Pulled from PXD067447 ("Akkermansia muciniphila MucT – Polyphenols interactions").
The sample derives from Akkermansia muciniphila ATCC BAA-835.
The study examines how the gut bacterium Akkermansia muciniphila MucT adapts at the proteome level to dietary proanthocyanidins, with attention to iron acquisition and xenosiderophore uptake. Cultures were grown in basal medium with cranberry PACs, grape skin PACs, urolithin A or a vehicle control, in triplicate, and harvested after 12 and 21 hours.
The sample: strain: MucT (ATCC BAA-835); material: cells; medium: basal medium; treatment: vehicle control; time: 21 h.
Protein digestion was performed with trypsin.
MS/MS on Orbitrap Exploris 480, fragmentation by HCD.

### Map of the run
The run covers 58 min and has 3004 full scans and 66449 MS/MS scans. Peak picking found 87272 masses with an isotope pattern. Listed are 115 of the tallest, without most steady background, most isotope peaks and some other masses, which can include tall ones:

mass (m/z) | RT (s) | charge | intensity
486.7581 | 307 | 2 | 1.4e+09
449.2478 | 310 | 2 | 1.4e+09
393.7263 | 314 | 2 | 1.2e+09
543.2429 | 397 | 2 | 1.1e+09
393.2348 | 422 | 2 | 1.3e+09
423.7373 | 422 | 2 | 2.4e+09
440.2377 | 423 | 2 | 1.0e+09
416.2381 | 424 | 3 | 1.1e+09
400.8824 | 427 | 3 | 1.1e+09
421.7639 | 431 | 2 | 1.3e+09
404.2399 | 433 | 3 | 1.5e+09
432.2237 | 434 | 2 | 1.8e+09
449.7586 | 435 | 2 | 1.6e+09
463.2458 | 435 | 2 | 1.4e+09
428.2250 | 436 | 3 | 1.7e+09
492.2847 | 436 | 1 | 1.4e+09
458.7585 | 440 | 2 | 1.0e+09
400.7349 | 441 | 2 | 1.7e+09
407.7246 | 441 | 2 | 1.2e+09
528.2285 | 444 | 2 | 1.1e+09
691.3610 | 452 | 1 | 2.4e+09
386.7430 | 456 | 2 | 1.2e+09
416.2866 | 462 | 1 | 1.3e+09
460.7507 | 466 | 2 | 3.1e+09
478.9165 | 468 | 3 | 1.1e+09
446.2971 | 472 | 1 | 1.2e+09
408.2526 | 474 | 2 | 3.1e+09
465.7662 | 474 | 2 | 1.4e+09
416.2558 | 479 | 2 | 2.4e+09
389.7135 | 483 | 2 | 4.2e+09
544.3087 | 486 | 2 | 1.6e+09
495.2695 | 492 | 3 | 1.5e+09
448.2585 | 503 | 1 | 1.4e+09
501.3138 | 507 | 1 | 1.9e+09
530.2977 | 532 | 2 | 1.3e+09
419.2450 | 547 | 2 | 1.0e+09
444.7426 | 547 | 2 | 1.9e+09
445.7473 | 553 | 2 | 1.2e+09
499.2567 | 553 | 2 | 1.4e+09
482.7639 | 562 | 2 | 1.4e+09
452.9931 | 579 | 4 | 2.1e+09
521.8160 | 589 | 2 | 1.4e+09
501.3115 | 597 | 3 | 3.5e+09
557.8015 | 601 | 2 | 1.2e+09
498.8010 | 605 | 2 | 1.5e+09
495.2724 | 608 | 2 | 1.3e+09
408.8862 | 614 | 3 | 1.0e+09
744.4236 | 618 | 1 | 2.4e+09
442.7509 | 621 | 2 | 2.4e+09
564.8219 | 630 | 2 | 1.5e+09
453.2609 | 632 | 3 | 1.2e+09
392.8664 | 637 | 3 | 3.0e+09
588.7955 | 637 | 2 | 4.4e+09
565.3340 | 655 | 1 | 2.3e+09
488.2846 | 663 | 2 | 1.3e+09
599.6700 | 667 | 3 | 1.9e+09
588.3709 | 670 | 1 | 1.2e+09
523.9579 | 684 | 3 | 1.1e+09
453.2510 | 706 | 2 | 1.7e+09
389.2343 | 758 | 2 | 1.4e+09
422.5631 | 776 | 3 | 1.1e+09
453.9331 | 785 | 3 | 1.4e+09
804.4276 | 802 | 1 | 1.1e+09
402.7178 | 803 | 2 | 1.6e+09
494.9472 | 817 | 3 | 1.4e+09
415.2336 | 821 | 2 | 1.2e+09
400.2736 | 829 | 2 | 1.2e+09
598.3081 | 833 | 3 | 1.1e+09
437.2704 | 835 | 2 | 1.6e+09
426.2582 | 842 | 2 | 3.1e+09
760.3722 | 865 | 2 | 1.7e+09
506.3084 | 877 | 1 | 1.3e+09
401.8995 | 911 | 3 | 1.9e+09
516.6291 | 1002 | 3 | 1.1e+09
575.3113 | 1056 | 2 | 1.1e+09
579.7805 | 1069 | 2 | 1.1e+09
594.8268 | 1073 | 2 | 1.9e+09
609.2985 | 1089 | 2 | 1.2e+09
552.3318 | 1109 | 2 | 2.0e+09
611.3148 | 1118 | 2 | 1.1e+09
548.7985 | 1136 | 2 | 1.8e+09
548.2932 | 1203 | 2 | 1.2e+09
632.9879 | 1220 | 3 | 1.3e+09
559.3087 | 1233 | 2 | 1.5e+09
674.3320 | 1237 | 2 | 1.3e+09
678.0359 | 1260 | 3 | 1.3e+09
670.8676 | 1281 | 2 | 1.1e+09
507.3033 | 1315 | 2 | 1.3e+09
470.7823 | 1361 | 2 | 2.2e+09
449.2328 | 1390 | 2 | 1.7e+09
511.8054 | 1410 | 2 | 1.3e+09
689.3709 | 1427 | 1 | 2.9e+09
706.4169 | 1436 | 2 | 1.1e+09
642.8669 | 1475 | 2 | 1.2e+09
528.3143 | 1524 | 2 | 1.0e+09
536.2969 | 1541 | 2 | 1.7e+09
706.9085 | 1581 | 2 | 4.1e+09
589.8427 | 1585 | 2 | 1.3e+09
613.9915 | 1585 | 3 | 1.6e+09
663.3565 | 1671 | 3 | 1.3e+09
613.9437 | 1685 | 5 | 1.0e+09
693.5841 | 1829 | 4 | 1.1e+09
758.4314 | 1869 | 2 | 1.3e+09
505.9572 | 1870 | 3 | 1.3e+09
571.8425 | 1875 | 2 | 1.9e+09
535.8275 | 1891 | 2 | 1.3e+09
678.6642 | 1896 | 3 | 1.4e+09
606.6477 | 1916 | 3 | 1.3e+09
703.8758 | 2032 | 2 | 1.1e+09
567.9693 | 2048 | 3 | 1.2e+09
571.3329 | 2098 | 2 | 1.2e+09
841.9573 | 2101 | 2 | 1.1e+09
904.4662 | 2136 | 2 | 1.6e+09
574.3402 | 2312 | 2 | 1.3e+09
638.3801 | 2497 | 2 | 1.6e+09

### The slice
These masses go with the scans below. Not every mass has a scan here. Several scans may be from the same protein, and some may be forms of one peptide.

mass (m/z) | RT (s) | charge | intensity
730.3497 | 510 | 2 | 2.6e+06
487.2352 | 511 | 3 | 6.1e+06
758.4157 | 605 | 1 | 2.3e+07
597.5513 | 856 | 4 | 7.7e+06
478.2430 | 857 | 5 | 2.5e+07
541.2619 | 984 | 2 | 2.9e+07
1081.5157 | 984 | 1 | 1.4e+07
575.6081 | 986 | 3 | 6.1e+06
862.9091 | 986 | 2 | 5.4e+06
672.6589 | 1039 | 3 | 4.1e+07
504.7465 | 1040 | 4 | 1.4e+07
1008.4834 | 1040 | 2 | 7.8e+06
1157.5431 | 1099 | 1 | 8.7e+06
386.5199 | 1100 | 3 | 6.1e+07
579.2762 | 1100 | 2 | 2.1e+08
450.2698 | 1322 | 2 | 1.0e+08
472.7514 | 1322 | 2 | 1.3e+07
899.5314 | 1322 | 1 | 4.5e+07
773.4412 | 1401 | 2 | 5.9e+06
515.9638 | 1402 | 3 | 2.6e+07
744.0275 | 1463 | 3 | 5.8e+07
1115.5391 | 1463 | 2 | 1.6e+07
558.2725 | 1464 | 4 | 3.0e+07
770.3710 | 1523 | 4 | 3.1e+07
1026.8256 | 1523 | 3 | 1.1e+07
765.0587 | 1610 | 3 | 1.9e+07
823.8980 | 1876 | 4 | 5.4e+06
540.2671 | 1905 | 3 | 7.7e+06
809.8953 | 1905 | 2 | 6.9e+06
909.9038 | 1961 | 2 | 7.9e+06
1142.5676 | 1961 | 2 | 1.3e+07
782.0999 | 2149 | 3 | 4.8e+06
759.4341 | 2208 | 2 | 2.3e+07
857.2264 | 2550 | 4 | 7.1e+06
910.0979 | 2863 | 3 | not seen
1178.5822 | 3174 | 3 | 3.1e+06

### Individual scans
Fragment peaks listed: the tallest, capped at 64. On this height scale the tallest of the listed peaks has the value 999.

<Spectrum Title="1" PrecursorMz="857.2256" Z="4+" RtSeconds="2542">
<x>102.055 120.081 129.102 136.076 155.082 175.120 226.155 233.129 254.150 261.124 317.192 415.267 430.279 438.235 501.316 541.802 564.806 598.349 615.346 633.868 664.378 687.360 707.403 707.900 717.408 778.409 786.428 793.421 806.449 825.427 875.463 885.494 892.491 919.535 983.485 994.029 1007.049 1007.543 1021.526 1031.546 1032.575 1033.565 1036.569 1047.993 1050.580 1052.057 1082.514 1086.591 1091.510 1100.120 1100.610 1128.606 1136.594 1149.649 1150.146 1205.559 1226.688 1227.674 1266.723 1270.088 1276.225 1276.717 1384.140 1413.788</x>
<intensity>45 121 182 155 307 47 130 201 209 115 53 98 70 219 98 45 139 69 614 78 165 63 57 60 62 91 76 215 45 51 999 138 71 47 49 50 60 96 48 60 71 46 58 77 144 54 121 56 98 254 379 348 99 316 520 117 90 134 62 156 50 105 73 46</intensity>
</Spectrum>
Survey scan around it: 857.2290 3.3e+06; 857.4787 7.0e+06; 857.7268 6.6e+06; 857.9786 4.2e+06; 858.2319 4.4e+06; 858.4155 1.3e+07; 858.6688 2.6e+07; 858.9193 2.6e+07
Fragment ions: y_7 615.346; y_8 778.409; y_9 875.463; y_9²⁺ 438.235; y_11 1031.546; y_12 1128.606; y_12²⁺ 564.806; y_13 1227.674; y_21²⁺ 1007.049; b_4 415.267; b_7 806.449; b_8 919.535; b_9²⁺ 541.802; b_10²⁺ 598.349; b_11 1266.723; b_11²⁺ 633.868; b_12 1413.788; b_12²⁺ 707.403; b_18²⁺ 994.029; b_19²⁺ 1050.580; b_20²⁺ 1100.120; b_21²⁺ 1149.649; b_23²⁺ 1226.688; b_24²⁺ 1276.225; y_1-H2O 129.102; internal-PG 155.082; internal-KP 226.155; internal-PY-CO 233.129; internal-VPG 254.150; internal-PY 261.124; F immonium 120.081; Y immonium 136.076; b_12²⁺ 13C 707.900; y_21²⁺ 13C 1007.543; b_21²⁺ 13C 1150.146; b_24²⁺ 13C 1276.717
Best hit: KTGKPFFLYLAFPAPHGNLVVPGVPYPSGGGLK, high, 99%

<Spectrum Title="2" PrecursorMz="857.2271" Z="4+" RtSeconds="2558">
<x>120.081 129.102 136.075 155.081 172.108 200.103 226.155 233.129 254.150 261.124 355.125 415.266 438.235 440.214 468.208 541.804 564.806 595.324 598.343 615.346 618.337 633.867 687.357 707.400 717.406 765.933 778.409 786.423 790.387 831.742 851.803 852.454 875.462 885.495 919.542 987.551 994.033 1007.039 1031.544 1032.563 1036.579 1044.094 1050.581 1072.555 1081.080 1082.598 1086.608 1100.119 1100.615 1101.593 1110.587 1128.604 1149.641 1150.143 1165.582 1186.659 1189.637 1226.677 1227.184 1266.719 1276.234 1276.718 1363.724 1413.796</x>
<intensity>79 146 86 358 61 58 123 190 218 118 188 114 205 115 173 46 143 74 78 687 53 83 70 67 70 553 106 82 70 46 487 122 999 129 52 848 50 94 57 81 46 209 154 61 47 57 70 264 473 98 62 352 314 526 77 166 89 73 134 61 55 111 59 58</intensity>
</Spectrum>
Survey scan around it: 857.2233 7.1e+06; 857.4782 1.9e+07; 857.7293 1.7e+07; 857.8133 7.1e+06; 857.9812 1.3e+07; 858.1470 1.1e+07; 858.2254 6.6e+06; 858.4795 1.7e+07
Same precursor as scan 1 and at about the same time. Shared peaks include that scan's y_7, y_8, y_9, y_9²⁺, y_11, y_12, y_12²⁺ and y_21²⁺.
Fragment ions: y_7 615.346; y_8 778.409; y_9 875.462; y_9²⁺ 438.235; y_11 1031.544; y_12 1128.604; y_12²⁺ 564.806; y_21²⁺ 1007.039; b_4 415.266; b_8 919.542; b_9 1082.598; b_9²⁺ 541.804; b_10²⁺ 598.343; b_11 1266.719; b_11²⁺ 633.867; b_12 1413.796; b_12²⁺ 707.400; b_18²⁺ 994.033; b_19²⁺ 1050.581; b_20²⁺ 1100.119; b_21²⁺ 1149.641; b_23²⁺ 1226.677; y_1-H2O 129.102; y_12-H2O 1110.587; internal-PG 155.081; internal-KP 226.155; internal-PY-CO 233.129; internal-VPG 254.150; internal-PY 261.124; internal-PHGNLV 618.337; F immonium 120.081; Y immonium 136.075; b_20²⁺ 13C 1100.615; b_21²⁺ 13C 1150.143; b_23²⁺ 13C 1227.184
Best hit: KTGKPFFLYLAFPAPHGNLVVPGVPYPSGGGLK, fairly high, 90%

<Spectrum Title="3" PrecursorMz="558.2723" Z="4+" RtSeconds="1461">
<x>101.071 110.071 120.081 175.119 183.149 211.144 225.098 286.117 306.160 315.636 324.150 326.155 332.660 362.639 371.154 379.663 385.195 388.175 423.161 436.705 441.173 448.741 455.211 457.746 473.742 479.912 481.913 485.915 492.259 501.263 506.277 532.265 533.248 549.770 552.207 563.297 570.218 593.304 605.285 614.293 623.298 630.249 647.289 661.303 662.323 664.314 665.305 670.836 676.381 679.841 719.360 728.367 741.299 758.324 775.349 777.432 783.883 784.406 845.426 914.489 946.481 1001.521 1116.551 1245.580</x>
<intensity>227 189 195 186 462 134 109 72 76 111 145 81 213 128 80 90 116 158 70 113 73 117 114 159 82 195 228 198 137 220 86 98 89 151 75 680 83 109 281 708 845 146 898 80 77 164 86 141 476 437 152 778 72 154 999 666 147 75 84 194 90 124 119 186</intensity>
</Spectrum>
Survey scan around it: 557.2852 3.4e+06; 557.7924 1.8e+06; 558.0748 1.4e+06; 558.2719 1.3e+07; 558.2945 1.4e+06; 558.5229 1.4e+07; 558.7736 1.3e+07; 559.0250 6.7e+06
Fragment ions: y_1 175.119; y_2 306.160; y_4 506.277; y_5 563.297; y_6 676.381; y_7 777.432; y_8 914.489; y_8²⁺ 457.746; y_9 1001.521; y_9²⁺ 501.263; y_10 1116.551; y_11 1245.580; y_11²⁺ 623.298; y_12²⁺ 679.841; y_13²⁺ 728.367; y_13³⁺ 485.915; b_3 385.195; b_4 532.265; b_5 647.289; b_5²⁺ 324.150; b_6 775.349; b_6²⁺ 388.175; b_7²⁺ 436.705; y_8-H2O²⁺ 448.741; y_9-H2O²⁺ 492.259; y_10-H2O²⁺ 549.770; y_11-H2O²⁺ 614.293; y_12-H2O²⁺ 670.836; y_13-H2O²⁺ 719.360; y_14-NH3²⁺ 783.883; b_5-NH3²⁺ 315.636; b_6-NH3 758.324; b_6-NH3²⁺ 379.663; internal-PI-CO 183.149; internal-PI 211.144; internal-SH 225.098; internal-DSHT 441.173; internal-PIED 455.211; internal-NRFD 533.248; Q immonium 101.071; H immonium 110.071; F immonium 120.081
Best hit: NNRFDQPIEDSHTLGTVMR, high, 99%

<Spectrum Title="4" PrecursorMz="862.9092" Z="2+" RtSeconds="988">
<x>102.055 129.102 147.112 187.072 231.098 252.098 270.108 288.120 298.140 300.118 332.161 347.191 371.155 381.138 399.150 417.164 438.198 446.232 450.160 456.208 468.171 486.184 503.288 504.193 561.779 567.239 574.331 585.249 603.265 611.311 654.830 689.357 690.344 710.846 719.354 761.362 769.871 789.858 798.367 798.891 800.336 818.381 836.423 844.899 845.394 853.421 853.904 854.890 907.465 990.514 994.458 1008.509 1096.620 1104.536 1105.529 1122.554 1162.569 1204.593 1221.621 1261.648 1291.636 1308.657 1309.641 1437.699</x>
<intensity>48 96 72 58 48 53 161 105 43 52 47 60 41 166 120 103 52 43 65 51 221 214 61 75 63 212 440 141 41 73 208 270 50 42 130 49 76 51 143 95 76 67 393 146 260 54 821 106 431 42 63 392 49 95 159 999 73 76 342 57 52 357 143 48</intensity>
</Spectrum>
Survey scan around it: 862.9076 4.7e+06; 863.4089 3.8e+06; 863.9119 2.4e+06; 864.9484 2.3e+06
Fragment ions: y_1 147.112; y_3 347.191; y_4 503.288; y_5 574.331; y_6 689.357; y_7 836.423; y_8 907.465; y_9 1008.509; y_10 1122.554; y_10²⁺ 561.779; y_11 1221.621; y_11²⁺ 611.311; y_12 1308.657; y_12²⁺ 654.830; y_13 1437.699; y_13²⁺ 719.354; y_14²⁺ 769.871; b_2 187.072; b_3 288.120; b_4 417.164; b_5 504.193; b_6 603.265; b_15²⁺ 789.858; y_1-H2O 129.102; y_9-H2O 990.514; y_10-H2O 1104.536; y_10-NH3 1105.529; y_11-NH3 1204.593; y_12-NH3 1291.636; y_13-NH3²⁺ 710.846; y_14-NH3²⁺ 761.362; b_3-H2O 270.108; b_4-H2O 399.150; b_5-H2O 486.184; b_6-H2O 585.249; b_8-H2O 800.336; a_1 102.055; parent-H2O²⁺ 853.904; internal-TE 231.098
Best hit: EGTESVNTAFDARAEK, high, 99%

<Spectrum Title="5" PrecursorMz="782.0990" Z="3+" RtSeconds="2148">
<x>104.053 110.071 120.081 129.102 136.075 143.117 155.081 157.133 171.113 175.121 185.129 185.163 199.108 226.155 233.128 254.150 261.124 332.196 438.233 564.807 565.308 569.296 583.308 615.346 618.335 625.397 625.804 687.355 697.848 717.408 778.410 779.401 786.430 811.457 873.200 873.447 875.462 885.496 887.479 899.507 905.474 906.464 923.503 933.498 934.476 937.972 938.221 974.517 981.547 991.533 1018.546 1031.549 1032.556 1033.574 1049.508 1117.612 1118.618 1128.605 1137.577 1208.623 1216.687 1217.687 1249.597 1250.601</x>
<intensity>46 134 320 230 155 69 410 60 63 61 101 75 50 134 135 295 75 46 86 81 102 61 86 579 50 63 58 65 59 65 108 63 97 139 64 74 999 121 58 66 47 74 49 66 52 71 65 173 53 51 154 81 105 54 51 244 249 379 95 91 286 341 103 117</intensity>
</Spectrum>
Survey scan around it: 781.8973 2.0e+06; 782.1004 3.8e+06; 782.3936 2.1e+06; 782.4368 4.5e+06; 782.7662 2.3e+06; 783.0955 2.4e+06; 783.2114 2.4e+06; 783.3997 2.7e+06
Compared with scan 1, the neutral mass is about 1081.60 Da lighter. Shared peaks include scan 1's y_7, y_8, y_9, y_9²⁺, y_11, y_12 and y_12²⁺. Shifted by that mass: scan 1's b_11 to 185.129 (b_2 here), b_12 to 332.196 (b_3 here).
Fragment ions: y_7 615.346; y_8 778.410; y_9 875.462; y_9²⁺ 438.233; y_10 974.517; y_11 1031.549; y_12 1128.605; y_12²⁺ 564.807; b_2 185.129; b_3 332.196; b_9 905.474; b_10 1018.546; b_11 1117.612; b_12 1216.687; y_1-H2O 129.102; a_2 157.133; internal-GL-CO 143.117; internal-PG 155.081; internal-GL 171.113; internal-PY-CO 233.128; internal-VPG 254.150; internal-PY 261.124; internal-PHGNLV 618.335; H immonium 110.071; F immonium 120.081; Y immonium 136.075; y_12²⁺ 13C 565.308; y_11 13C 1032.556; b_11 13C 1118.618; b_12 13C 1217.687
Best hit: LAFPAPHGNLVVPGVPYPSGGGLK, fairly high, 90%

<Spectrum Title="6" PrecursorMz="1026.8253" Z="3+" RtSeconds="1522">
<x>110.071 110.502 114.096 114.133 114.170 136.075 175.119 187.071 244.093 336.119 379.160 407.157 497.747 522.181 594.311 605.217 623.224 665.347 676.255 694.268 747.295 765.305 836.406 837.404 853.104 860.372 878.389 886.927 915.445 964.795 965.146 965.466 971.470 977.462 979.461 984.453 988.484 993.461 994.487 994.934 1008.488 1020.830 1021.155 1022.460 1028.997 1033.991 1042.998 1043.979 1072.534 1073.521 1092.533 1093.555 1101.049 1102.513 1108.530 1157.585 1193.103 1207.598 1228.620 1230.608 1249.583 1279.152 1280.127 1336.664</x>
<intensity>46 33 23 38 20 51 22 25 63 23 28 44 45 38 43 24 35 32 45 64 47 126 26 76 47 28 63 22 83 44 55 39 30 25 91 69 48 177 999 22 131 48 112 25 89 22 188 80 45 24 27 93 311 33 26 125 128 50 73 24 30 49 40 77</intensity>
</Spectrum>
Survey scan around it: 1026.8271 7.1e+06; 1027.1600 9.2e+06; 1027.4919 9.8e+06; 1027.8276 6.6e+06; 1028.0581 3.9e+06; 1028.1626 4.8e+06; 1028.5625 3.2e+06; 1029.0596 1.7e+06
Fragment ions: y_1 175.119; y_5 594.311; y_6 665.347; y_9 994.487; y_9²⁺ 497.747; y_10 1093.555; y_11 1230.608; y_17²⁺ 837.404; y_18²⁺ 886.927; y_19²⁺ 915.445; y_20²⁺ 1008.488; y_21²⁺ 1072.534; y_22²⁺ 1101.049; y_23²⁺ 1157.585; y_24²⁺ 1193.103; y_25²⁺ 1228.620; y_26²⁺ 1279.152; y_27²⁺ 1336.664; y_30³⁺ 988.484; b_2 187.071; b_3 244.093; b_4 407.157; b_5 522.181; b_6 623.224; b_7 694.268; b_8 765.305; b_9 878.389; b_12 1249.583; b_21²⁺ 993.461; b_22²⁺ 1042.998; y_9-NH3 977.462; y_22-NH3²⁺ 1092.533; b_6-H2O 605.217; b_7-H2O 676.255; b_8-H2O 747.295; b_9-H2O 860.372; b_21-H2O²⁺ 984.453; b_22-H2O²⁺ 1033.991; a_4 379.160; parent-H2O³⁺ 1020.830; parent-NH3³⁺ 1021.155; internal-GYD 336.119; H immonium 110.071; Y immonium 136.075
Best hit: DAGYDTAAIGKWGVGGGGQSHVPMTAGPHQR, high, 99%

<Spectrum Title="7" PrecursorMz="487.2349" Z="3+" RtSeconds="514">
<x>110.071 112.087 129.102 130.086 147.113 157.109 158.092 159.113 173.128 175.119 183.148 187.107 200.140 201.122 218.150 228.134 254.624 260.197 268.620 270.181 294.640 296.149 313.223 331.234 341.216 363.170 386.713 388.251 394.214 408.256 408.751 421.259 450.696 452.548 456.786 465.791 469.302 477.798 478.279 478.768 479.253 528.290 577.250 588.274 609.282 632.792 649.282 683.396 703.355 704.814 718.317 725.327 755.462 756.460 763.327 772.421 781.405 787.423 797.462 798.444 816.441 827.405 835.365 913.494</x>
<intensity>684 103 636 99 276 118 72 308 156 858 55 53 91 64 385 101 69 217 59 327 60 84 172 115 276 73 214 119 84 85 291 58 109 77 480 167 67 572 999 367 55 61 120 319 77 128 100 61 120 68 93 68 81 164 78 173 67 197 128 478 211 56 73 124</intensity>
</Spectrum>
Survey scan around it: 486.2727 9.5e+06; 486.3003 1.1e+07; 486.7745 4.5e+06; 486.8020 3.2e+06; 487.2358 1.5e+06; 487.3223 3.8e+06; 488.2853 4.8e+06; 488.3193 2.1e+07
Fragment ions: y_1 175.119; y_5 588.274; y_5²⁺ 294.640; y_6 725.327; y_6²⁺ 363.170; y_10²⁺ 609.282; y_1-H2O 157.109; y_1-NH3 158.092; H immonium 110.071; R-NH3 immonium 112.087
Best hit: NKDTYIHPDNSR, fairly high, 90%

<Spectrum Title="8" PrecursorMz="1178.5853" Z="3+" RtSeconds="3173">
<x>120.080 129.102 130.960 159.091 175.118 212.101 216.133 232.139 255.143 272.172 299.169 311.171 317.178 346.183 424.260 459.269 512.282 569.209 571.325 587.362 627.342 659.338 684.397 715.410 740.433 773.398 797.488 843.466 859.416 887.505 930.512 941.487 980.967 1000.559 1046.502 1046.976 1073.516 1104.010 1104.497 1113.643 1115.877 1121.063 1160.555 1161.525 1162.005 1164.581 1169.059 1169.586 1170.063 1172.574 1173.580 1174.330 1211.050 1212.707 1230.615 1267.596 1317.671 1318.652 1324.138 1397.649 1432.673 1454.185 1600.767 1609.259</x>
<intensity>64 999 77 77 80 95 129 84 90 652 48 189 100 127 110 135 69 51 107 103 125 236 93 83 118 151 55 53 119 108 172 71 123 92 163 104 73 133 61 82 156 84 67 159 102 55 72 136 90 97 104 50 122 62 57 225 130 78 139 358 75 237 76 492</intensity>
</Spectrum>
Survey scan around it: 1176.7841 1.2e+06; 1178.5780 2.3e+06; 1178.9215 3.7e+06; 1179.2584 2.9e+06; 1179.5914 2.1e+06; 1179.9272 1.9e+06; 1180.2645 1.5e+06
Fragment ions: y_1 175.118; y_2 232.139; y_3 346.183; y_4 459.269; y_5 587.362; y_6 715.410; y_7 843.466; y_8 930.512; y_10 1230.615; y_11 1317.671; y_11²⁺ 659.338; y_12 1432.673; y_13²⁺ 773.398; y_15²⁺ 859.416; y_17²⁺ 980.967; y_18²⁺ 1046.502; y_19²⁺ 1104.010; y_20²⁺ 1161.525; y_21²⁺ 1211.050; y_22²⁺ 1267.596; y_23²⁺ 1324.138; y_24²⁺ 1397.649; y_25²⁺ 1454.185; y_28²⁺ 1609.259; b_3 317.178; b_6 627.342; b_7 740.433; b_8 887.505; y_28-NH3²⁺ 1600.767; b_3-H2O 299.169; parent-H2O³⁺ 1172.574; internal-PN 212.101; internal-SK 216.133; internal-PNV 311.171; internal-PNVIF 571.325; F immonium 120.080; W immonium 159.091
Best hit: TSKPNVIFILVDDMGWGDLDSNWSQQKLNGR, high, 99%

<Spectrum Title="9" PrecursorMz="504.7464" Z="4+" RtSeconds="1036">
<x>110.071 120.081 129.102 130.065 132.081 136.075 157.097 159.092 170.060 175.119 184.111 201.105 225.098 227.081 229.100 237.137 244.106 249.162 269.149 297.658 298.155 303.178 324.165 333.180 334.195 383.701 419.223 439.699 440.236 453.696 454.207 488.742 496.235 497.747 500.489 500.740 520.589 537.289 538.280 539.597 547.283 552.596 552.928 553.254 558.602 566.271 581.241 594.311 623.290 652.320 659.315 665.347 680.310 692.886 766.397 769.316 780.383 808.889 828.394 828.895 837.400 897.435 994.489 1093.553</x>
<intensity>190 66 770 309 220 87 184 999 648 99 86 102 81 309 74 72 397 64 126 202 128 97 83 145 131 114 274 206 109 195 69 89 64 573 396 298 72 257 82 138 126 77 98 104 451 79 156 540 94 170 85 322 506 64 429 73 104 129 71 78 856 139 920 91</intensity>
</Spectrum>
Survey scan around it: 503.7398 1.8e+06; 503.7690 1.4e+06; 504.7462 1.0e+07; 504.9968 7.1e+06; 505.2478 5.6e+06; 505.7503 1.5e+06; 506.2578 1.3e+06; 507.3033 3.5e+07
Relative to scan 6, this peptide measures about 1062.50 Da lighter. Shared peaks include scan 6's y_1, y_5, y_6, y_9, y_9²⁺, y_10 and y_17²⁺.
Fragment ions: y_1 175.119; y_2 303.178; y_3 440.236; y_4 537.289; y_4²⁺ 269.149; y_5 594.311; y_5²⁺ 297.658; y_6 665.347; y_6²⁺ 333.180; y_7 766.397; y_7²⁺ 383.701; y_8 897.435; y_9 994.489; y_9²⁺ 497.747; y_10 1093.553; y_10²⁺ 547.283; y_15²⁺ 780.383; y_15³⁺ 520.589; y_16²⁺ 808.889; y_16³⁺ 539.597; y_17²⁺ 837.400; y_17³⁺ 558.602; b_2 244.106; y_9-H2O²⁺ 488.742; y_10-H2O²⁺ 538.280; y_17-H2O²⁺ 828.394; b_6-H2O 496.235; b_7-H2O 553.254; b_10-NH3²⁺ 453.696; parent-NH3⁴⁺ 500.489; internal-GV-CO 129.102; internal-GV 157.097; internal-PM-CO 201.105; internal-SH 225.098; internal-PM 229.100; internal-HV 237.137; internal-SHV 324.165; H immonium 110.071; W immonium 159.092; parent-NH3⁴⁺ 13C 500.740; y_17-H2O²⁺ 13C 828.895
Best hit: WGVGGGGQSHVPMTAGPHQR, high, 99%

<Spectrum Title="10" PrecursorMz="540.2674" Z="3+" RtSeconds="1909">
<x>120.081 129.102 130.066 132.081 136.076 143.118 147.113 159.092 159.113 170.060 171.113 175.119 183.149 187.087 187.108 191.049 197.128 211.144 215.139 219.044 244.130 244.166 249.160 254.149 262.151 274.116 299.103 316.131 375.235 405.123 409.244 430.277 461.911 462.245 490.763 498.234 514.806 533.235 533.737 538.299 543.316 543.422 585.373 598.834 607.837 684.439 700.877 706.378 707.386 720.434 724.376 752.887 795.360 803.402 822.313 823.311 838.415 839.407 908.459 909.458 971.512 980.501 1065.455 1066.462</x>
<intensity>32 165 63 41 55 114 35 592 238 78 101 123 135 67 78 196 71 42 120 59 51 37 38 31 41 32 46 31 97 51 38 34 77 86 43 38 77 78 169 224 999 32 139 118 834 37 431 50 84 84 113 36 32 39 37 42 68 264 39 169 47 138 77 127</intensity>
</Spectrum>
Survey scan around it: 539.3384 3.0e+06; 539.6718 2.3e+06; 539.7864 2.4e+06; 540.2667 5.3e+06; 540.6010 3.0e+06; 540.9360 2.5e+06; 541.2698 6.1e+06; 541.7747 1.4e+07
Fragment ions: y_1 175.119; y_5 585.373; y_6 684.439; y_9²⁺ 514.806; y_10²⁺ 543.316; y_11²⁺ 607.837; y_12²⁺ 700.877; b_2 219.044; b_3 405.123; y_11-H2O²⁺ 598.834; a_2 191.049; internal-VP 197.128; internal-TL 215.139; internal-WE 316.131; W immonium 159.092
Best hit: DCWEGGMRVPTLVR, high, 98%

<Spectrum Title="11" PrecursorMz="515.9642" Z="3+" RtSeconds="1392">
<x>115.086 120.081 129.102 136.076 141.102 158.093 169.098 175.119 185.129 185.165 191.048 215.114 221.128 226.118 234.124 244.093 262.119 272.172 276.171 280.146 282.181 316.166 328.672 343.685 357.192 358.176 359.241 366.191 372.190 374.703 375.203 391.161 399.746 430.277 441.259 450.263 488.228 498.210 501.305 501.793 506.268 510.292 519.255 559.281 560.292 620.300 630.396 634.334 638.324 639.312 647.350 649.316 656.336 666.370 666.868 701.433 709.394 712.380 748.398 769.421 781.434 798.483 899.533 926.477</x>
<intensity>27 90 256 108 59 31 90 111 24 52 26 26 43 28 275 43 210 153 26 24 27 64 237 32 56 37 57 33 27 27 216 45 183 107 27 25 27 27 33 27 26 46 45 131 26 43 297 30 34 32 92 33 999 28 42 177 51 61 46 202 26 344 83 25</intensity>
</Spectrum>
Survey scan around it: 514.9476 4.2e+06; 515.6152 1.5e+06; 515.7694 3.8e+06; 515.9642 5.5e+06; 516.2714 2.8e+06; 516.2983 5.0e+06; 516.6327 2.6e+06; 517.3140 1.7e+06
Fragment ions: y_1 175.119; y_3 359.241; y_4 430.277; y_6 630.396; y_7 701.433; y_8 798.483; y_8²⁺ 399.746; y_9 899.533; y_9²⁺ 450.263; y_13²⁺ 709.394; b_3 372.190; b_4 519.255; b_5 647.350; b_6 748.398; b_6²⁺ 374.703; y_1-NH3 158.093; y_9-H2O²⁺ 441.259; b_2-NH3 226.118; b_6-NH3²⁺ 366.191; parent-NH3³⁺ 510.292; internal-PAL 282.181; internal-NEF 391.161; F immonium 120.081
Best hit: KNEFKTPALSALAR, high, 99%
Probably mixed in: NFLPPESAR (2+, m/z 515.77): b_2 262.119; b_3 375.203; y_5 559.281; y_6 656.336; y_7 769.421

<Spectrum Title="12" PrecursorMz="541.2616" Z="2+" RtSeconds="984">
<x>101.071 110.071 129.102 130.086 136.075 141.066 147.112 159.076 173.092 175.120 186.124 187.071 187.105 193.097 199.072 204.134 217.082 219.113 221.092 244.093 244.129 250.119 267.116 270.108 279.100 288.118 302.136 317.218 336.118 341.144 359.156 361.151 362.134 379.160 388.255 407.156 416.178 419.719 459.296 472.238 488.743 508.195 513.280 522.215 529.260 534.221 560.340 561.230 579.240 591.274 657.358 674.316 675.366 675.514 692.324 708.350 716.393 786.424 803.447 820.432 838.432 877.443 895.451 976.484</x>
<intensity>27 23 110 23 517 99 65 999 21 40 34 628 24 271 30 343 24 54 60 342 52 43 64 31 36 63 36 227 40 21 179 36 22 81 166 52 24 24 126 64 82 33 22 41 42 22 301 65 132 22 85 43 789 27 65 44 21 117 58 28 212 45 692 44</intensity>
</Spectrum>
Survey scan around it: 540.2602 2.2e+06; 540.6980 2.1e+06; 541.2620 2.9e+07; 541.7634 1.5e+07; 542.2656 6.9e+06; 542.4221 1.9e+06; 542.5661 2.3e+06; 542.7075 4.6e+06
Compared with scan 6, this peptide measures about 1996.95 Da lighter. Shared peaks include that scan's b_2, b_3 and b_4.
Fragment ions: y_1 147.112; y_2 204.134; y_3 317.218; y_4 388.255; y_5 459.296; y_6 560.340; y_7 675.366; y_8 838.432; y_8²⁺ 419.719; y_9 895.451; b_2 187.071; b_3 244.093; b_4 407.156; y_1-H2O 129.102; y_1-NH3 130.086; y_2-H2O 186.124; y_2-NH3 187.105; y_7-H2O 657.358; y_9-H2O 877.443; a_2 159.076; a_4 379.160; internal-TA 173.092; internal-GY-CO 193.097; internal-DT-H2O 199.072; internal-DT 217.082; internal-GY 221.092; internal-TAA 244.129; internal-DTA-H2O 270.108; internal-YD 279.100; internal-DTA 288.118; internal-GYD 336.118; internal-DTAA 359.156; Y immonium 136.075
Best hit: DAGYDTAAIGK, high, 99%

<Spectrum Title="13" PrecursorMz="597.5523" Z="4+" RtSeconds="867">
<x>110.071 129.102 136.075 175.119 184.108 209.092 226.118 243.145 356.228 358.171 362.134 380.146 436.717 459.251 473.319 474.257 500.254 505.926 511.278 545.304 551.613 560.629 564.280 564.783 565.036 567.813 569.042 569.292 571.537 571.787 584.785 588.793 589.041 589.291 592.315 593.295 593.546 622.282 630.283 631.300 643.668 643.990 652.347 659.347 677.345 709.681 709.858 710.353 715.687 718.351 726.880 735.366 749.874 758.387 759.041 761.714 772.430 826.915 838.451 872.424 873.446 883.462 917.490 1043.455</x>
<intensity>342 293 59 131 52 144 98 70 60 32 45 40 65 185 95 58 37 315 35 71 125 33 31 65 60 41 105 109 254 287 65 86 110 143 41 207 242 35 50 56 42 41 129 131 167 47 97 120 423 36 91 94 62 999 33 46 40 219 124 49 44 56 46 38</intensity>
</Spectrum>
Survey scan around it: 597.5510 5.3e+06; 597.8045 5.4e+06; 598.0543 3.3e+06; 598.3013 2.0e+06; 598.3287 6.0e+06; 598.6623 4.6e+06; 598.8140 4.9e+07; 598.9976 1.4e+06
Against scan 7, this peptide measures about 927.50 Da heavier. The peaks in common include that scan's y_1. Shifted by that mass, divided by the ion's charge: that scan's y_5²⁺ to 758.387 (y_13²⁺ here), y_6²⁺ to 826.915 (y_14²⁺ here).
Fragment ions: y_1 175.119; y_4 473.319; y_11²⁺ 652.347; y_12²⁺ 709.858; y_13²⁺ 758.387; y_13³⁺ 505.926; y_14²⁺ 826.915; y_14³⁺ 551.613; y_15²⁺ 883.462; y_16³⁺ 643.668; y_17³⁺ 677.345; y_18³⁺ 715.687; y_19⁴⁺ 569.042; b_2 243.145; b_3 358.171; b_5 622.282; b_6 735.366; b_7 872.424; b_7²⁺ 436.717; y_13-NH3²⁺ 749.874; b_2-NH3 226.118; parent-NH3⁴⁺ 593.295; internal-DTY-H2O 362.134; internal-DTY 380.146; H immonium 110.071; Y immonium 136.075; y_19⁴⁺ 13C 569.292; parent-NH3⁴⁺ 13C 593.546; y_12²⁺ 13C 710.353
Best hit: NKDTYIHPDNSRFPNDVAKR, high, 99%

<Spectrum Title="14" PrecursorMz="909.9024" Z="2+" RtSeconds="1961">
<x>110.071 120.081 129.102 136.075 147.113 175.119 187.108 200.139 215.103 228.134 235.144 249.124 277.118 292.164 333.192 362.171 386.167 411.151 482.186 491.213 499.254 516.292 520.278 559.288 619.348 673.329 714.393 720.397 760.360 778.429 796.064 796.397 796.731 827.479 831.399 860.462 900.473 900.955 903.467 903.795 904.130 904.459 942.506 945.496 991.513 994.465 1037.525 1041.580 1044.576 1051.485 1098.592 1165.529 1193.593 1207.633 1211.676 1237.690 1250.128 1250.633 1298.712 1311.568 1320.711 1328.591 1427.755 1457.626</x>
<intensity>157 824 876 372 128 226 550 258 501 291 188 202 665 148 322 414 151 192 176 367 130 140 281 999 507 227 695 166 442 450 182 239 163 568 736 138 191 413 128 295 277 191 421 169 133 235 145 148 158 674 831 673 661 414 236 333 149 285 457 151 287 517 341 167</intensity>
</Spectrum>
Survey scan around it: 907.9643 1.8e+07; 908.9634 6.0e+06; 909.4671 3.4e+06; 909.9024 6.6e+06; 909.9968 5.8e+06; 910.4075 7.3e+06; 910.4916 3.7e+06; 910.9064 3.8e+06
Fragment ions: y_1 147.113; y_2 333.192; y_4 559.288; y_5 673.329; y_6 760.360; y_7 831.399; y_8 994.465; y_9 1051.485; y_10 1165.529; y_11 1328.591; y_12 1457.626; b_2 215.103; b_3 362.171; b_4 491.213; y_1-H2O 129.102; y_11-NH3 1311.568; a_2 187.108; F immonium 120.081; Y immonium 136.075
Best hit: DVFEYNGYASNPEWK, high, 99%

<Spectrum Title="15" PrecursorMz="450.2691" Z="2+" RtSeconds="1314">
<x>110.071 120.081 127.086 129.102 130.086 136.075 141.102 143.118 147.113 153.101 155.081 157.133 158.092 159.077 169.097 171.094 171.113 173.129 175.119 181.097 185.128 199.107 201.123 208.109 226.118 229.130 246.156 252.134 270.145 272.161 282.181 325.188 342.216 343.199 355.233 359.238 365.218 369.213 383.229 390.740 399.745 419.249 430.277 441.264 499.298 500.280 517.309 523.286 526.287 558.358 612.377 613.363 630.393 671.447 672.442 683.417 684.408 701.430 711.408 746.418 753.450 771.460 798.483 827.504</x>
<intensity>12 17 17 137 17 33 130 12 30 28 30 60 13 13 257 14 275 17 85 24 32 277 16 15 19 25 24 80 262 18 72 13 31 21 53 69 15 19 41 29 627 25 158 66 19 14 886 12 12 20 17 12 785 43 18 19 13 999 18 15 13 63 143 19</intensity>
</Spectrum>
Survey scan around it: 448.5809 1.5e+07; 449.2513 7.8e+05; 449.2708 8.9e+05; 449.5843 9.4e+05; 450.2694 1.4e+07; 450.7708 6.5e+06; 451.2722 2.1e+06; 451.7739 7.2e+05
Against scan 11, this peptide measures about 646.35 Da lighter. Recurring here: that scan's y_1, y_3, y_4, y_6, y_7, y_8 and y_8²⁺.
Fragment ions: y_1 175.119; y_2 246.156; y_3 359.238; y_4 430.277; y_5 517.309; y_6 630.393; y_7 701.430; y_8 798.483; y_8²⁺ 399.745; b_2 199.107; b_3 270.145; b_4 383.229; y_1-NH3 158.092; y_2-NH3 229.130; y_3-NH3 342.216; y_5-H2O 499.298; y_5-NH3 500.280; y_6-H2O 612.377; y_6-NH3 613.363; y_7-H2O 683.417; y_7-NH3 684.408; y_8-H2O²⁺ 390.740; b_2-H2O 181.097; b_3-H2O 252.134; b_4-H2O 365.218; b_6-H2O 523.286; a_2 171.113; a_4 355.233; parent-H2O²⁺ 441.264; internal-PA-CO 141.102; internal-AL-CO 157.133; internal-SA 159.077; internal-PA 169.097; internal-LS-CO 173.129; internal-AL 185.128; internal-LS 201.123; internal-ALS 272.161; internal-PAL 282.181; internal-ALSA 343.199; internal-PALS 369.213
Best hit: TPALSALAR, high, 99%

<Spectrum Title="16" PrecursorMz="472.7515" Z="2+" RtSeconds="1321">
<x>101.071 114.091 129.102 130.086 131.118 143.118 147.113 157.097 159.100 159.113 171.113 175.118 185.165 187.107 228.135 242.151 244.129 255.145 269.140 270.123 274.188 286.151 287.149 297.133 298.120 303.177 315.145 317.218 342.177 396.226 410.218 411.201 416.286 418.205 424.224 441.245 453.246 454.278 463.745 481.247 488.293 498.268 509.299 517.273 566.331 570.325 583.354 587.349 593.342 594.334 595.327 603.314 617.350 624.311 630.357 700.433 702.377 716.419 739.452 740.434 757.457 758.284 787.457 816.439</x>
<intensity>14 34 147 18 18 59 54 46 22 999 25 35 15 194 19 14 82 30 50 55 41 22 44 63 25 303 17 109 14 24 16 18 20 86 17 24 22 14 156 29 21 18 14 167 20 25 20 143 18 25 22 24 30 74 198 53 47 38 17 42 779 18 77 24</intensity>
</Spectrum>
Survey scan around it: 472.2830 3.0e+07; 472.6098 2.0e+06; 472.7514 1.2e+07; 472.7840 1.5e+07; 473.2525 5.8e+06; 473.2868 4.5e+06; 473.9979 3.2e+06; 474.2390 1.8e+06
Fragment ions: y_1 175.118; y_2 303.177; y_3 418.205; y_4 517.273; y_5 630.357; y_6 816.439; b_2 315.145; y_2-NH3 286.151; b_2-H2O 297.133; b_2-NH3 298.120; b_3-H2O 410.218; b_3-NH3 411.201; b_5-H2O 624.311; a_1 101.071; a_2 287.149; parent-H2O²⁺ 463.745
Best hit: QWIVDQR, high, 99%
Probably mixed in: SVGLNGVGIK (2+, m/z 472.28): y_1 147.113; b_2 187.107; b_3 244.129; y_3 317.218; y_4 416.286; y_6 587.349; y_7 700.433; y_8 757.457

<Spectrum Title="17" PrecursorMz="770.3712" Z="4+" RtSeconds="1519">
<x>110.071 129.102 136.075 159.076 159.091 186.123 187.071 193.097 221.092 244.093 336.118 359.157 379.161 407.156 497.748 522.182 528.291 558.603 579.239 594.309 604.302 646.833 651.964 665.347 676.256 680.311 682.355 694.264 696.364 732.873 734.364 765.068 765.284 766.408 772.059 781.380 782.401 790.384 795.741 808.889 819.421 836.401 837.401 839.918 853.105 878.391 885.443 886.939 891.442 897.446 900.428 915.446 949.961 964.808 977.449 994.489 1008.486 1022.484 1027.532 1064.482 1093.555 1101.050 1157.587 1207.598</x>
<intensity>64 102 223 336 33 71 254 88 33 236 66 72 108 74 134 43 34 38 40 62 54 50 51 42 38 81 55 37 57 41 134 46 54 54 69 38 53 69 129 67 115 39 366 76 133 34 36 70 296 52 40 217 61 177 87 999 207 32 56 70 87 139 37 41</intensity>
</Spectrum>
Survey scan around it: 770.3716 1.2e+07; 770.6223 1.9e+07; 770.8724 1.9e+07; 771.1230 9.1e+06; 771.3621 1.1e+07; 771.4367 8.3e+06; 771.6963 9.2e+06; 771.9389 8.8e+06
The same neutral mass as scan 6, in a different charge state and at about the same time. The peaks in common include that scan's y_9²⁺, y_10, y_17²⁺, y_18²⁺, y_19²⁺, y_20²⁺, y_22²⁺ and y_23²⁺.
Fragment ions: y_5 594.309; y_6 665.347; y_8 897.446; y_9 994.489; y_9²⁺ 497.748; y_10 1093.555; y_16²⁺ 808.889; y_17²⁺ 837.401; y_17³⁺ 558.603; y_18²⁺ 886.939; y_19²⁺ 915.446; y_20²⁺ 1008.486; y_22²⁺ 1101.050; y_22³⁺ 734.364; y_23²⁺ 1157.587; y_23³⁺ 772.059; y_24³⁺ 795.741; y_25³⁺ 819.421; y_26³⁺ 853.105; y_27³⁺ 891.442; y_29³⁺ 964.808; b_2 187.071; b_3 244.093; b_4 407.156; b_5 522.182; b_7 694.264; b_9 878.391; b_7-H2O 676.256; a_2 159.076; a_4 379.161; internal-GK 186.123; internal-GY-CO 193.097; internal-GY 221.092; internal-GYD 336.118; internal-DTAA 359.157; H immonium 110.071; Y immonium 136.075; W immonium 159.091
Best hit: DAGYDTAAIGKWGVGGGGQSHVPMTAGPHQR, high, 99%

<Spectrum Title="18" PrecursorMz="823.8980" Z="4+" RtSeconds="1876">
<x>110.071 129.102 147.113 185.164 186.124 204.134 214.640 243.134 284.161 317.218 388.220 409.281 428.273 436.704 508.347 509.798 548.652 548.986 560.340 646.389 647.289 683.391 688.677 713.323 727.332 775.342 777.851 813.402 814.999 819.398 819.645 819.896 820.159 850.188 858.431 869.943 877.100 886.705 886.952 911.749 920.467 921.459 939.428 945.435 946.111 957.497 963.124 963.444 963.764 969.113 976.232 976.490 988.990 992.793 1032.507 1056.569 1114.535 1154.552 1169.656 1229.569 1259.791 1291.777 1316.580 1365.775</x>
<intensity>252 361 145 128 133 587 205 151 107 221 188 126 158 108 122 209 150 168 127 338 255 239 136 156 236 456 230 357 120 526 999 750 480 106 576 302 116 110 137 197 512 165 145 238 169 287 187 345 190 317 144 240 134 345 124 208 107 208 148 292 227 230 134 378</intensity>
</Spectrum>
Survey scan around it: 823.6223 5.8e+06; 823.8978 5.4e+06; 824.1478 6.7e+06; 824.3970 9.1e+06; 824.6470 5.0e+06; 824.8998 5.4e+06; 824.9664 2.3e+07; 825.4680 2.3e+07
Compared with scan 3, this peptide measures about 1062.50 Da heavier. Shared peaks include that scan's b_5, b_6 and b_7²⁺. Shifted by that mass, divided by the ion's charge: that scan's y_8²⁺ to 988.990 (y_19²⁺ here), y_9²⁺ to 1032.507 (y_20²⁺ here), y_11²⁺ to 1154.552 (y_22²⁺ here).
Fragment ions: y_1 147.113; y_2 204.134; y_3 317.218; y_6 560.340; y_16²⁺ 813.402; y_17²⁺ 869.943; y_18²⁺ 920.467; y_19²⁺ 988.990; y_20²⁺ 1032.507; y_20³⁺ 688.677; y_22²⁺ 1154.552; b_5 647.289; b_6 775.342; b_7²⁺ 436.704; b_9 1114.535; b_10 1229.569; b_11 1316.580; b_12²⁺ 727.332; b_13²⁺ 777.851; b_24³⁺ 911.749; b_25³⁺ 945.435; b_26³⁺ 969.113; b_27³⁺ 992.793; y_1-H2O 129.102; y_2-H2O 186.124; parent-H2O⁴⁺ 819.398; parent-NH3⁴⁺ 819.645; internal-IE 243.134; H immonium 110.071; parent-NH3⁴⁺ 13C 819.896
Best hit: NNRFDQPIEDSHTLGTVMRDAGYDTAAIGK, high, 99%

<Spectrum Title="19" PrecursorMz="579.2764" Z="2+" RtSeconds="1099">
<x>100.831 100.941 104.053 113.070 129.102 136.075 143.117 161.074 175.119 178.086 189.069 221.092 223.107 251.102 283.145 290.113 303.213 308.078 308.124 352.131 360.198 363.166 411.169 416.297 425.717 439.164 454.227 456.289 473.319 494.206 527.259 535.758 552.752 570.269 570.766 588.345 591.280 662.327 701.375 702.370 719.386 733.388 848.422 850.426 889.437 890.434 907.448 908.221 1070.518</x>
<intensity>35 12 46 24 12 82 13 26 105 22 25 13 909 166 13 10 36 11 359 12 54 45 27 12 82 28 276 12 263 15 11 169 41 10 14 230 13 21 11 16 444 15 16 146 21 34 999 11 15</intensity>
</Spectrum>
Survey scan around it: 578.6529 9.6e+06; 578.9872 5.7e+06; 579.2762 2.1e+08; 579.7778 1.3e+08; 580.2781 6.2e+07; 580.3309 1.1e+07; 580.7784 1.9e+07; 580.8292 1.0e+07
Fragment ions: y_1 175.119; y_2 303.213; y_3 416.297; y_4 473.319; y_5 588.345; y_6 719.386; y_6²⁺ 360.198; y_7 850.426; y_7²⁺ 425.717; y_8 907.448; y_8²⁺ 454.227; y_9 1070.518; y_9²⁺ 535.758; b_2 251.102; b_3 308.124; b_4 439.164; y_4-NH3 456.289; y_6-H2O 701.375; y_8-H2O 889.437; b_3-H2O 290.113; a_2 223.107; a_4 411.169; parent-H2O²⁺ 570.269; parent-NH3²⁺ 570.766; internal-GM-CO 161.074; internal-GM 189.069; internal-YG 221.092; internal-YGM 352.131; M immonium 104.053; Y immonium 136.075
Best hit: SYGMMDGIKR, high, 99%

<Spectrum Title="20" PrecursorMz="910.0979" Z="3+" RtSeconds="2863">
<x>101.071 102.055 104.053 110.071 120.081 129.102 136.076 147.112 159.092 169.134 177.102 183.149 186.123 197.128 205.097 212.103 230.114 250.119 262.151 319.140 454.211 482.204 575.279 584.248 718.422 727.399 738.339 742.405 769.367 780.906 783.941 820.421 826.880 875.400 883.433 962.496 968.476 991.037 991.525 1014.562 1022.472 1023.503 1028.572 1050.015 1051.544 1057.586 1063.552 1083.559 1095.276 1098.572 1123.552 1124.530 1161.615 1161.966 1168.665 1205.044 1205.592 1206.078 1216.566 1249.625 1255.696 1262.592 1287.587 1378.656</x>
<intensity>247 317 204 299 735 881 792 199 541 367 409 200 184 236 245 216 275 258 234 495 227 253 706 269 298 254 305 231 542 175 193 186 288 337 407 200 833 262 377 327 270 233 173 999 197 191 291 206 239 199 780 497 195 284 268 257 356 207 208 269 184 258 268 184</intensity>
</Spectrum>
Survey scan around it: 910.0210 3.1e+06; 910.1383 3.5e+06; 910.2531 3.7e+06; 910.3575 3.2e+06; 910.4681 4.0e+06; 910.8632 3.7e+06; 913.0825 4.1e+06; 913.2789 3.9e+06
Fragment ions: y_2 262.151; y_5 575.279; y_6 738.339; y_7 875.400; y_8 1022.472; y_10 1216.566; y_11 1287.587; y_13²⁺ 769.367; y_14²⁺ 826.880; y_15²⁺ 883.433; y_17²⁺ 968.476; y_18²⁺ 1050.015; y_19²⁺ 1123.552; b_2 205.097; b_3 319.140; b_4 482.204; a_2 177.102; a_4 454.211; E immonium 102.055; H immonium 110.071; F immonium 120.081; Y immonium 136.076
Best hit: GFNYFYGILDHLAGHFHYPSESR via the M+1 peak, high, 99%

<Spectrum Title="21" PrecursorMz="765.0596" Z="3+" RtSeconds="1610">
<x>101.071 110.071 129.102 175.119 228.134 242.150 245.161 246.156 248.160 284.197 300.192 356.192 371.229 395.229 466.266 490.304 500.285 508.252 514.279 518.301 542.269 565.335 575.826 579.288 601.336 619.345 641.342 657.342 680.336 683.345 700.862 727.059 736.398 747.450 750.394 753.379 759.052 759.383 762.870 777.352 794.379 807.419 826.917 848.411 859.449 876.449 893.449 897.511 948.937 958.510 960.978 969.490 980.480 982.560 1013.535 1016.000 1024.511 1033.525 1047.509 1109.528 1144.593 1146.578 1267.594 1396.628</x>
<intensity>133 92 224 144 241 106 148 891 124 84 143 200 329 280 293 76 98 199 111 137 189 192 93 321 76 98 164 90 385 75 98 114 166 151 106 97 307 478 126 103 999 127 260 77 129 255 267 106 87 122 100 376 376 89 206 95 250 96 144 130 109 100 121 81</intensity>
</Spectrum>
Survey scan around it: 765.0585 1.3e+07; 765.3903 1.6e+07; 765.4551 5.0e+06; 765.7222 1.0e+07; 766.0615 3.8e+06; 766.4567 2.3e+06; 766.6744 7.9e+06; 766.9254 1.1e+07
Fragment ions: y_1 175.119; y_2 246.156; y_4 508.252; y_5 579.288; y_6 680.336; y_7 794.379; y_8 893.449; y_9 980.480; y_10 1109.528; y_12 1267.594; y_13 1396.628; y_14²⁺ 762.870; y_15²⁺ 826.917; y_16²⁺ 876.449; y_17²⁺ 969.490; y_18²⁺ 1033.525; b_3 228.134; b_4 356.192; b_5 542.269; b_6 641.342; b_12²⁺ 657.342; b_13²⁺ 700.862; b_14²⁺ 750.394; b_15²⁺ 807.419; b_19²⁺ 1024.511; y_7-NH3 777.352; y_17-NH3²⁺ 960.978; b_19-NH3²⁺ 1016.000; a_5 514.279; parent-H2O³⁺ 759.052; parent-NH3³⁺ 759.383; internal-LQ 242.150; Q immonium 101.071
Best hit: GGLQWVKKEGTESVNTAFDAR, high, 99%
Probably mixed in: VLAVVAQGDTLSEAR (2+, m/z 764.92): b_3 284.197; y_8 848.411; y_10 1047.509; y_11 1146.578

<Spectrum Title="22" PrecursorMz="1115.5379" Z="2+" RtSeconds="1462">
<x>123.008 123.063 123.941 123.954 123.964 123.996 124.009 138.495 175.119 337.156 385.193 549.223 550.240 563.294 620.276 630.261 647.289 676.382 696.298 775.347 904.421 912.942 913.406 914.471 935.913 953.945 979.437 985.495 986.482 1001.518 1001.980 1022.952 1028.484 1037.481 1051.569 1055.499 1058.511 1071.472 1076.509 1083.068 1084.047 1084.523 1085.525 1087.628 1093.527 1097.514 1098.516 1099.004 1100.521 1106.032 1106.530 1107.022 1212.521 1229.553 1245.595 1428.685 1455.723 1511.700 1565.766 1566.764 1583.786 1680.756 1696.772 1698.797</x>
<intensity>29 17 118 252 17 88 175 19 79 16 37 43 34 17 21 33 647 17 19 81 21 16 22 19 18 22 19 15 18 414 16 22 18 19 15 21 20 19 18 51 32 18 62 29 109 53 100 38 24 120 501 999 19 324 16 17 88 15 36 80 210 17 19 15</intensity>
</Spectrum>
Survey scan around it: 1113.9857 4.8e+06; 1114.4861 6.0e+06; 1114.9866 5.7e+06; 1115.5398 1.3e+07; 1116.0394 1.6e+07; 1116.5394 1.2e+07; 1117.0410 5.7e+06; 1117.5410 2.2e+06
The same neutral mass as scan 3, in a different charge state and at about the same time. The peaks in common include that scan's b_5, b_6, y_1, y_5, y_6, y_8, y_9 and y_11.
Fragment ions: y_1 175.119; y_5 563.294; y_6 676.382; y_8 914.471; y_9 1001.518; y_11 1245.595; y_13 1455.723; y_14 1583.786; y_15 1698.797; y_18²⁺ 1058.511; b_3 385.193; b_5 647.289; b_6 775.347; b_8 985.495; b_10 1229.553; b_18²⁺ 1028.484; y_10-H2O 1098.516; y_14-H2O 1565.766; y_14-NH3 1566.764; b_5-NH3 630.261; b_9-NH3 1097.514; b_10-NH3 1212.521; b_16-H2O²⁺ 904.421; b_17-H2O²⁺ 953.945; parent-H2O²⁺ 1106.530; parent-NH3²⁺ 1107.022
Best hit: NNRFDQPIEDSHTLGTVMR, high, 99%

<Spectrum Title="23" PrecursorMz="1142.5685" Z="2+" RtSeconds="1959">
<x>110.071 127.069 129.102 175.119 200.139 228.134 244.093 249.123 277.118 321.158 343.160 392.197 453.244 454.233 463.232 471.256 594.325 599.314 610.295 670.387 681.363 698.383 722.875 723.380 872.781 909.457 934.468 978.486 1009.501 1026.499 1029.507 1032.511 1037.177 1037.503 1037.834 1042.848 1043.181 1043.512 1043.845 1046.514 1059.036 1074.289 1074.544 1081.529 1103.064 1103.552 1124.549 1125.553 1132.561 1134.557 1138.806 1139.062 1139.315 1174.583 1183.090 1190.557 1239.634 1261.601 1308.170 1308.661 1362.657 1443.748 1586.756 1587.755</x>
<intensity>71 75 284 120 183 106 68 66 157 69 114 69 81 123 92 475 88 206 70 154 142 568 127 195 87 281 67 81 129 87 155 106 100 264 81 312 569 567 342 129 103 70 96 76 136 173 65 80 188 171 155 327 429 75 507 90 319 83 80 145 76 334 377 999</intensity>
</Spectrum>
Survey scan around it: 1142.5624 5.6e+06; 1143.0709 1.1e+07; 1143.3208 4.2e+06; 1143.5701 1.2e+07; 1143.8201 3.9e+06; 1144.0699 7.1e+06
Fragment ions: y_3 321.158; y_4 392.197; y_5 463.232; y_6 610.295; y_7 723.380; y_10 1026.499; y_15 1586.756; b_2 228.134; b_4 471.256; b_5 599.314; b_6 698.383; y_1-H2O 129.102; b_4-H2O 453.244; b_4-NH3 454.233; b_6-NH3 681.363; a_2 200.139; a_6 670.387; internal-DQV 343.160
Best hit: NIKDQVPQTAYSTDLFAACAK, high, 99%

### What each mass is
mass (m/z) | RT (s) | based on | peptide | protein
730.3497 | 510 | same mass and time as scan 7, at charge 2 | NKDTYIHPDNSR | Sulfatase (B2UNH7)
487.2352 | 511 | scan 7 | NKDTYIHPDNSR | Sulfatase (B2UNH7)
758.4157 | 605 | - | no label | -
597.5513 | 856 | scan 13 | NKDTYIHPDNSRFPNDVAKR | Sulfatase (B2UNH7)
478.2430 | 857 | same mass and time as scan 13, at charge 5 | NKDTYIHPDNSRFPNDVAKR | Sulfatase (B2UNH7)
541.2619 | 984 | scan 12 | DAGYDTAAIGK | Sulfatase (B2UNH7)
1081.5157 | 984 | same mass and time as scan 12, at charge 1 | DAGYDTAAIGK | Sulfatase (B2UNH7)
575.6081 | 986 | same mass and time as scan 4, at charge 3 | EGTESVNTAFDARAEK | Sulfatase (B2UNH7)
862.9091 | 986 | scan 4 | EGTESVNTAFDARAEK | Sulfatase (B2UNH7)
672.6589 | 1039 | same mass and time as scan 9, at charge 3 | WGVGGGGQSHVPMTAGPHQR | Sulfatase (B2UNH7)
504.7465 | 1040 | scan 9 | WGVGGGGQSHVPMTAGPHQR | Sulfatase (B2UNH7)
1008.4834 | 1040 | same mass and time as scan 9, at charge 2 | WGVGGGGQSHVPMTAGPHQR | Sulfatase (B2UNH7)
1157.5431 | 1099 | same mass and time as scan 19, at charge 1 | SYGMMDGIKR | Sulfatase (B2UNH7)
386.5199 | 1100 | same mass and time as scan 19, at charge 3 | SYGMMDGIKR | Sulfatase (B2UNH7)
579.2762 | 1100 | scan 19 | SYGMMDGIKR | Sulfatase (B2UNH7)
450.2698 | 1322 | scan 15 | TPALSALAR | Sulfatase (B2UNH7)
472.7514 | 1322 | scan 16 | QWIVDQR | Sulfatase (B2UNH7)
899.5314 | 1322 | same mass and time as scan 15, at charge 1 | TPALSALAR | Sulfatase (B2UNH7)
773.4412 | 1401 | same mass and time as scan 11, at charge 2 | KNEFKTPALSALAR | Sulfatase (B2UNH7)
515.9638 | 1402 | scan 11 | KNEFKTPALSALAR | Sulfatase (B2UNH7)
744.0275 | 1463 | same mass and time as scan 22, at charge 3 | NNRFDQPIEDSHTLGTVMR | Sulfatase (B2UNH7)
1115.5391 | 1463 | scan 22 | NNRFDQPIEDSHTLGTVMR | Sulfatase (B2UNH7)
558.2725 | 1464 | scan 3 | NNRFDQPIEDSHTLGTVMR | Sulfatase (B2UNH7)
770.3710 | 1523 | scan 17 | DAGYDTAAIGKWGVGGGGQSHVPMTAGPHQR | Sulfatase (B2UNH7)
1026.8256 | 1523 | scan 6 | DAGYDTAAIGKWGVGGGGQSHVPMTAGPHQR | Sulfatase (B2UNH7)
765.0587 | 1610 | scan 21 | GGLQWVKKEGTESVNTAFDAR | Sulfatase (B2UNH7)
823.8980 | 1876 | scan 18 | NNRFDQPIEDSHTLGTVMRDAGYDTAAIGK | Sulfatase (B2UNH7)
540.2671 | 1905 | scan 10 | DCWEGGMRVPTLVR | Sulfatase (B2UNH7)
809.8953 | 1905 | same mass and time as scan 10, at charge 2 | DCWEGGMRVPTLVR | Sulfatase (B2UNH7)
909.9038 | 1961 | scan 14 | DVFEYNGYASNPEWK | Sulfatase (B2UNH7)
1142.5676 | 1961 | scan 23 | NIKDQVPQTAYSTDLFAACAK | Sulfatase (B2UNH7)
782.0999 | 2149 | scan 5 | LAFPAPHGNLVVPGVPYPSGGGLK | Sulfatase (B2UNH7)
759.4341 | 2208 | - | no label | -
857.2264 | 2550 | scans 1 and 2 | KTGKPFFLYLAFPAPHGNLVVPGVPYPSGGGLK | Sulfatase (B2UNH7)
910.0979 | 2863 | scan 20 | GFNYFYGILDHLAGHFHYPSESR via the M+1 peak | Sulfatase (B2UNH7)
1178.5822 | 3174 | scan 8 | TSKPNVIFILVDDMGWGDLDSNWSQQKLNGR | Sulfatase (B2UNH7)

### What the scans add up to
- Scans 1, 2, 3, 4, 5, 6, 7, 8, 9, 10, 11, 12, 13, 14, 15, 16, 17, 18, 19, 20, 21, 22 and 23: 20 peptides of Sulfatase (Amuc_0451, B2UNH7). These scans cover residues 34-64, 69-82, 118-233, 238-314 and 374-397 of its 719 residues.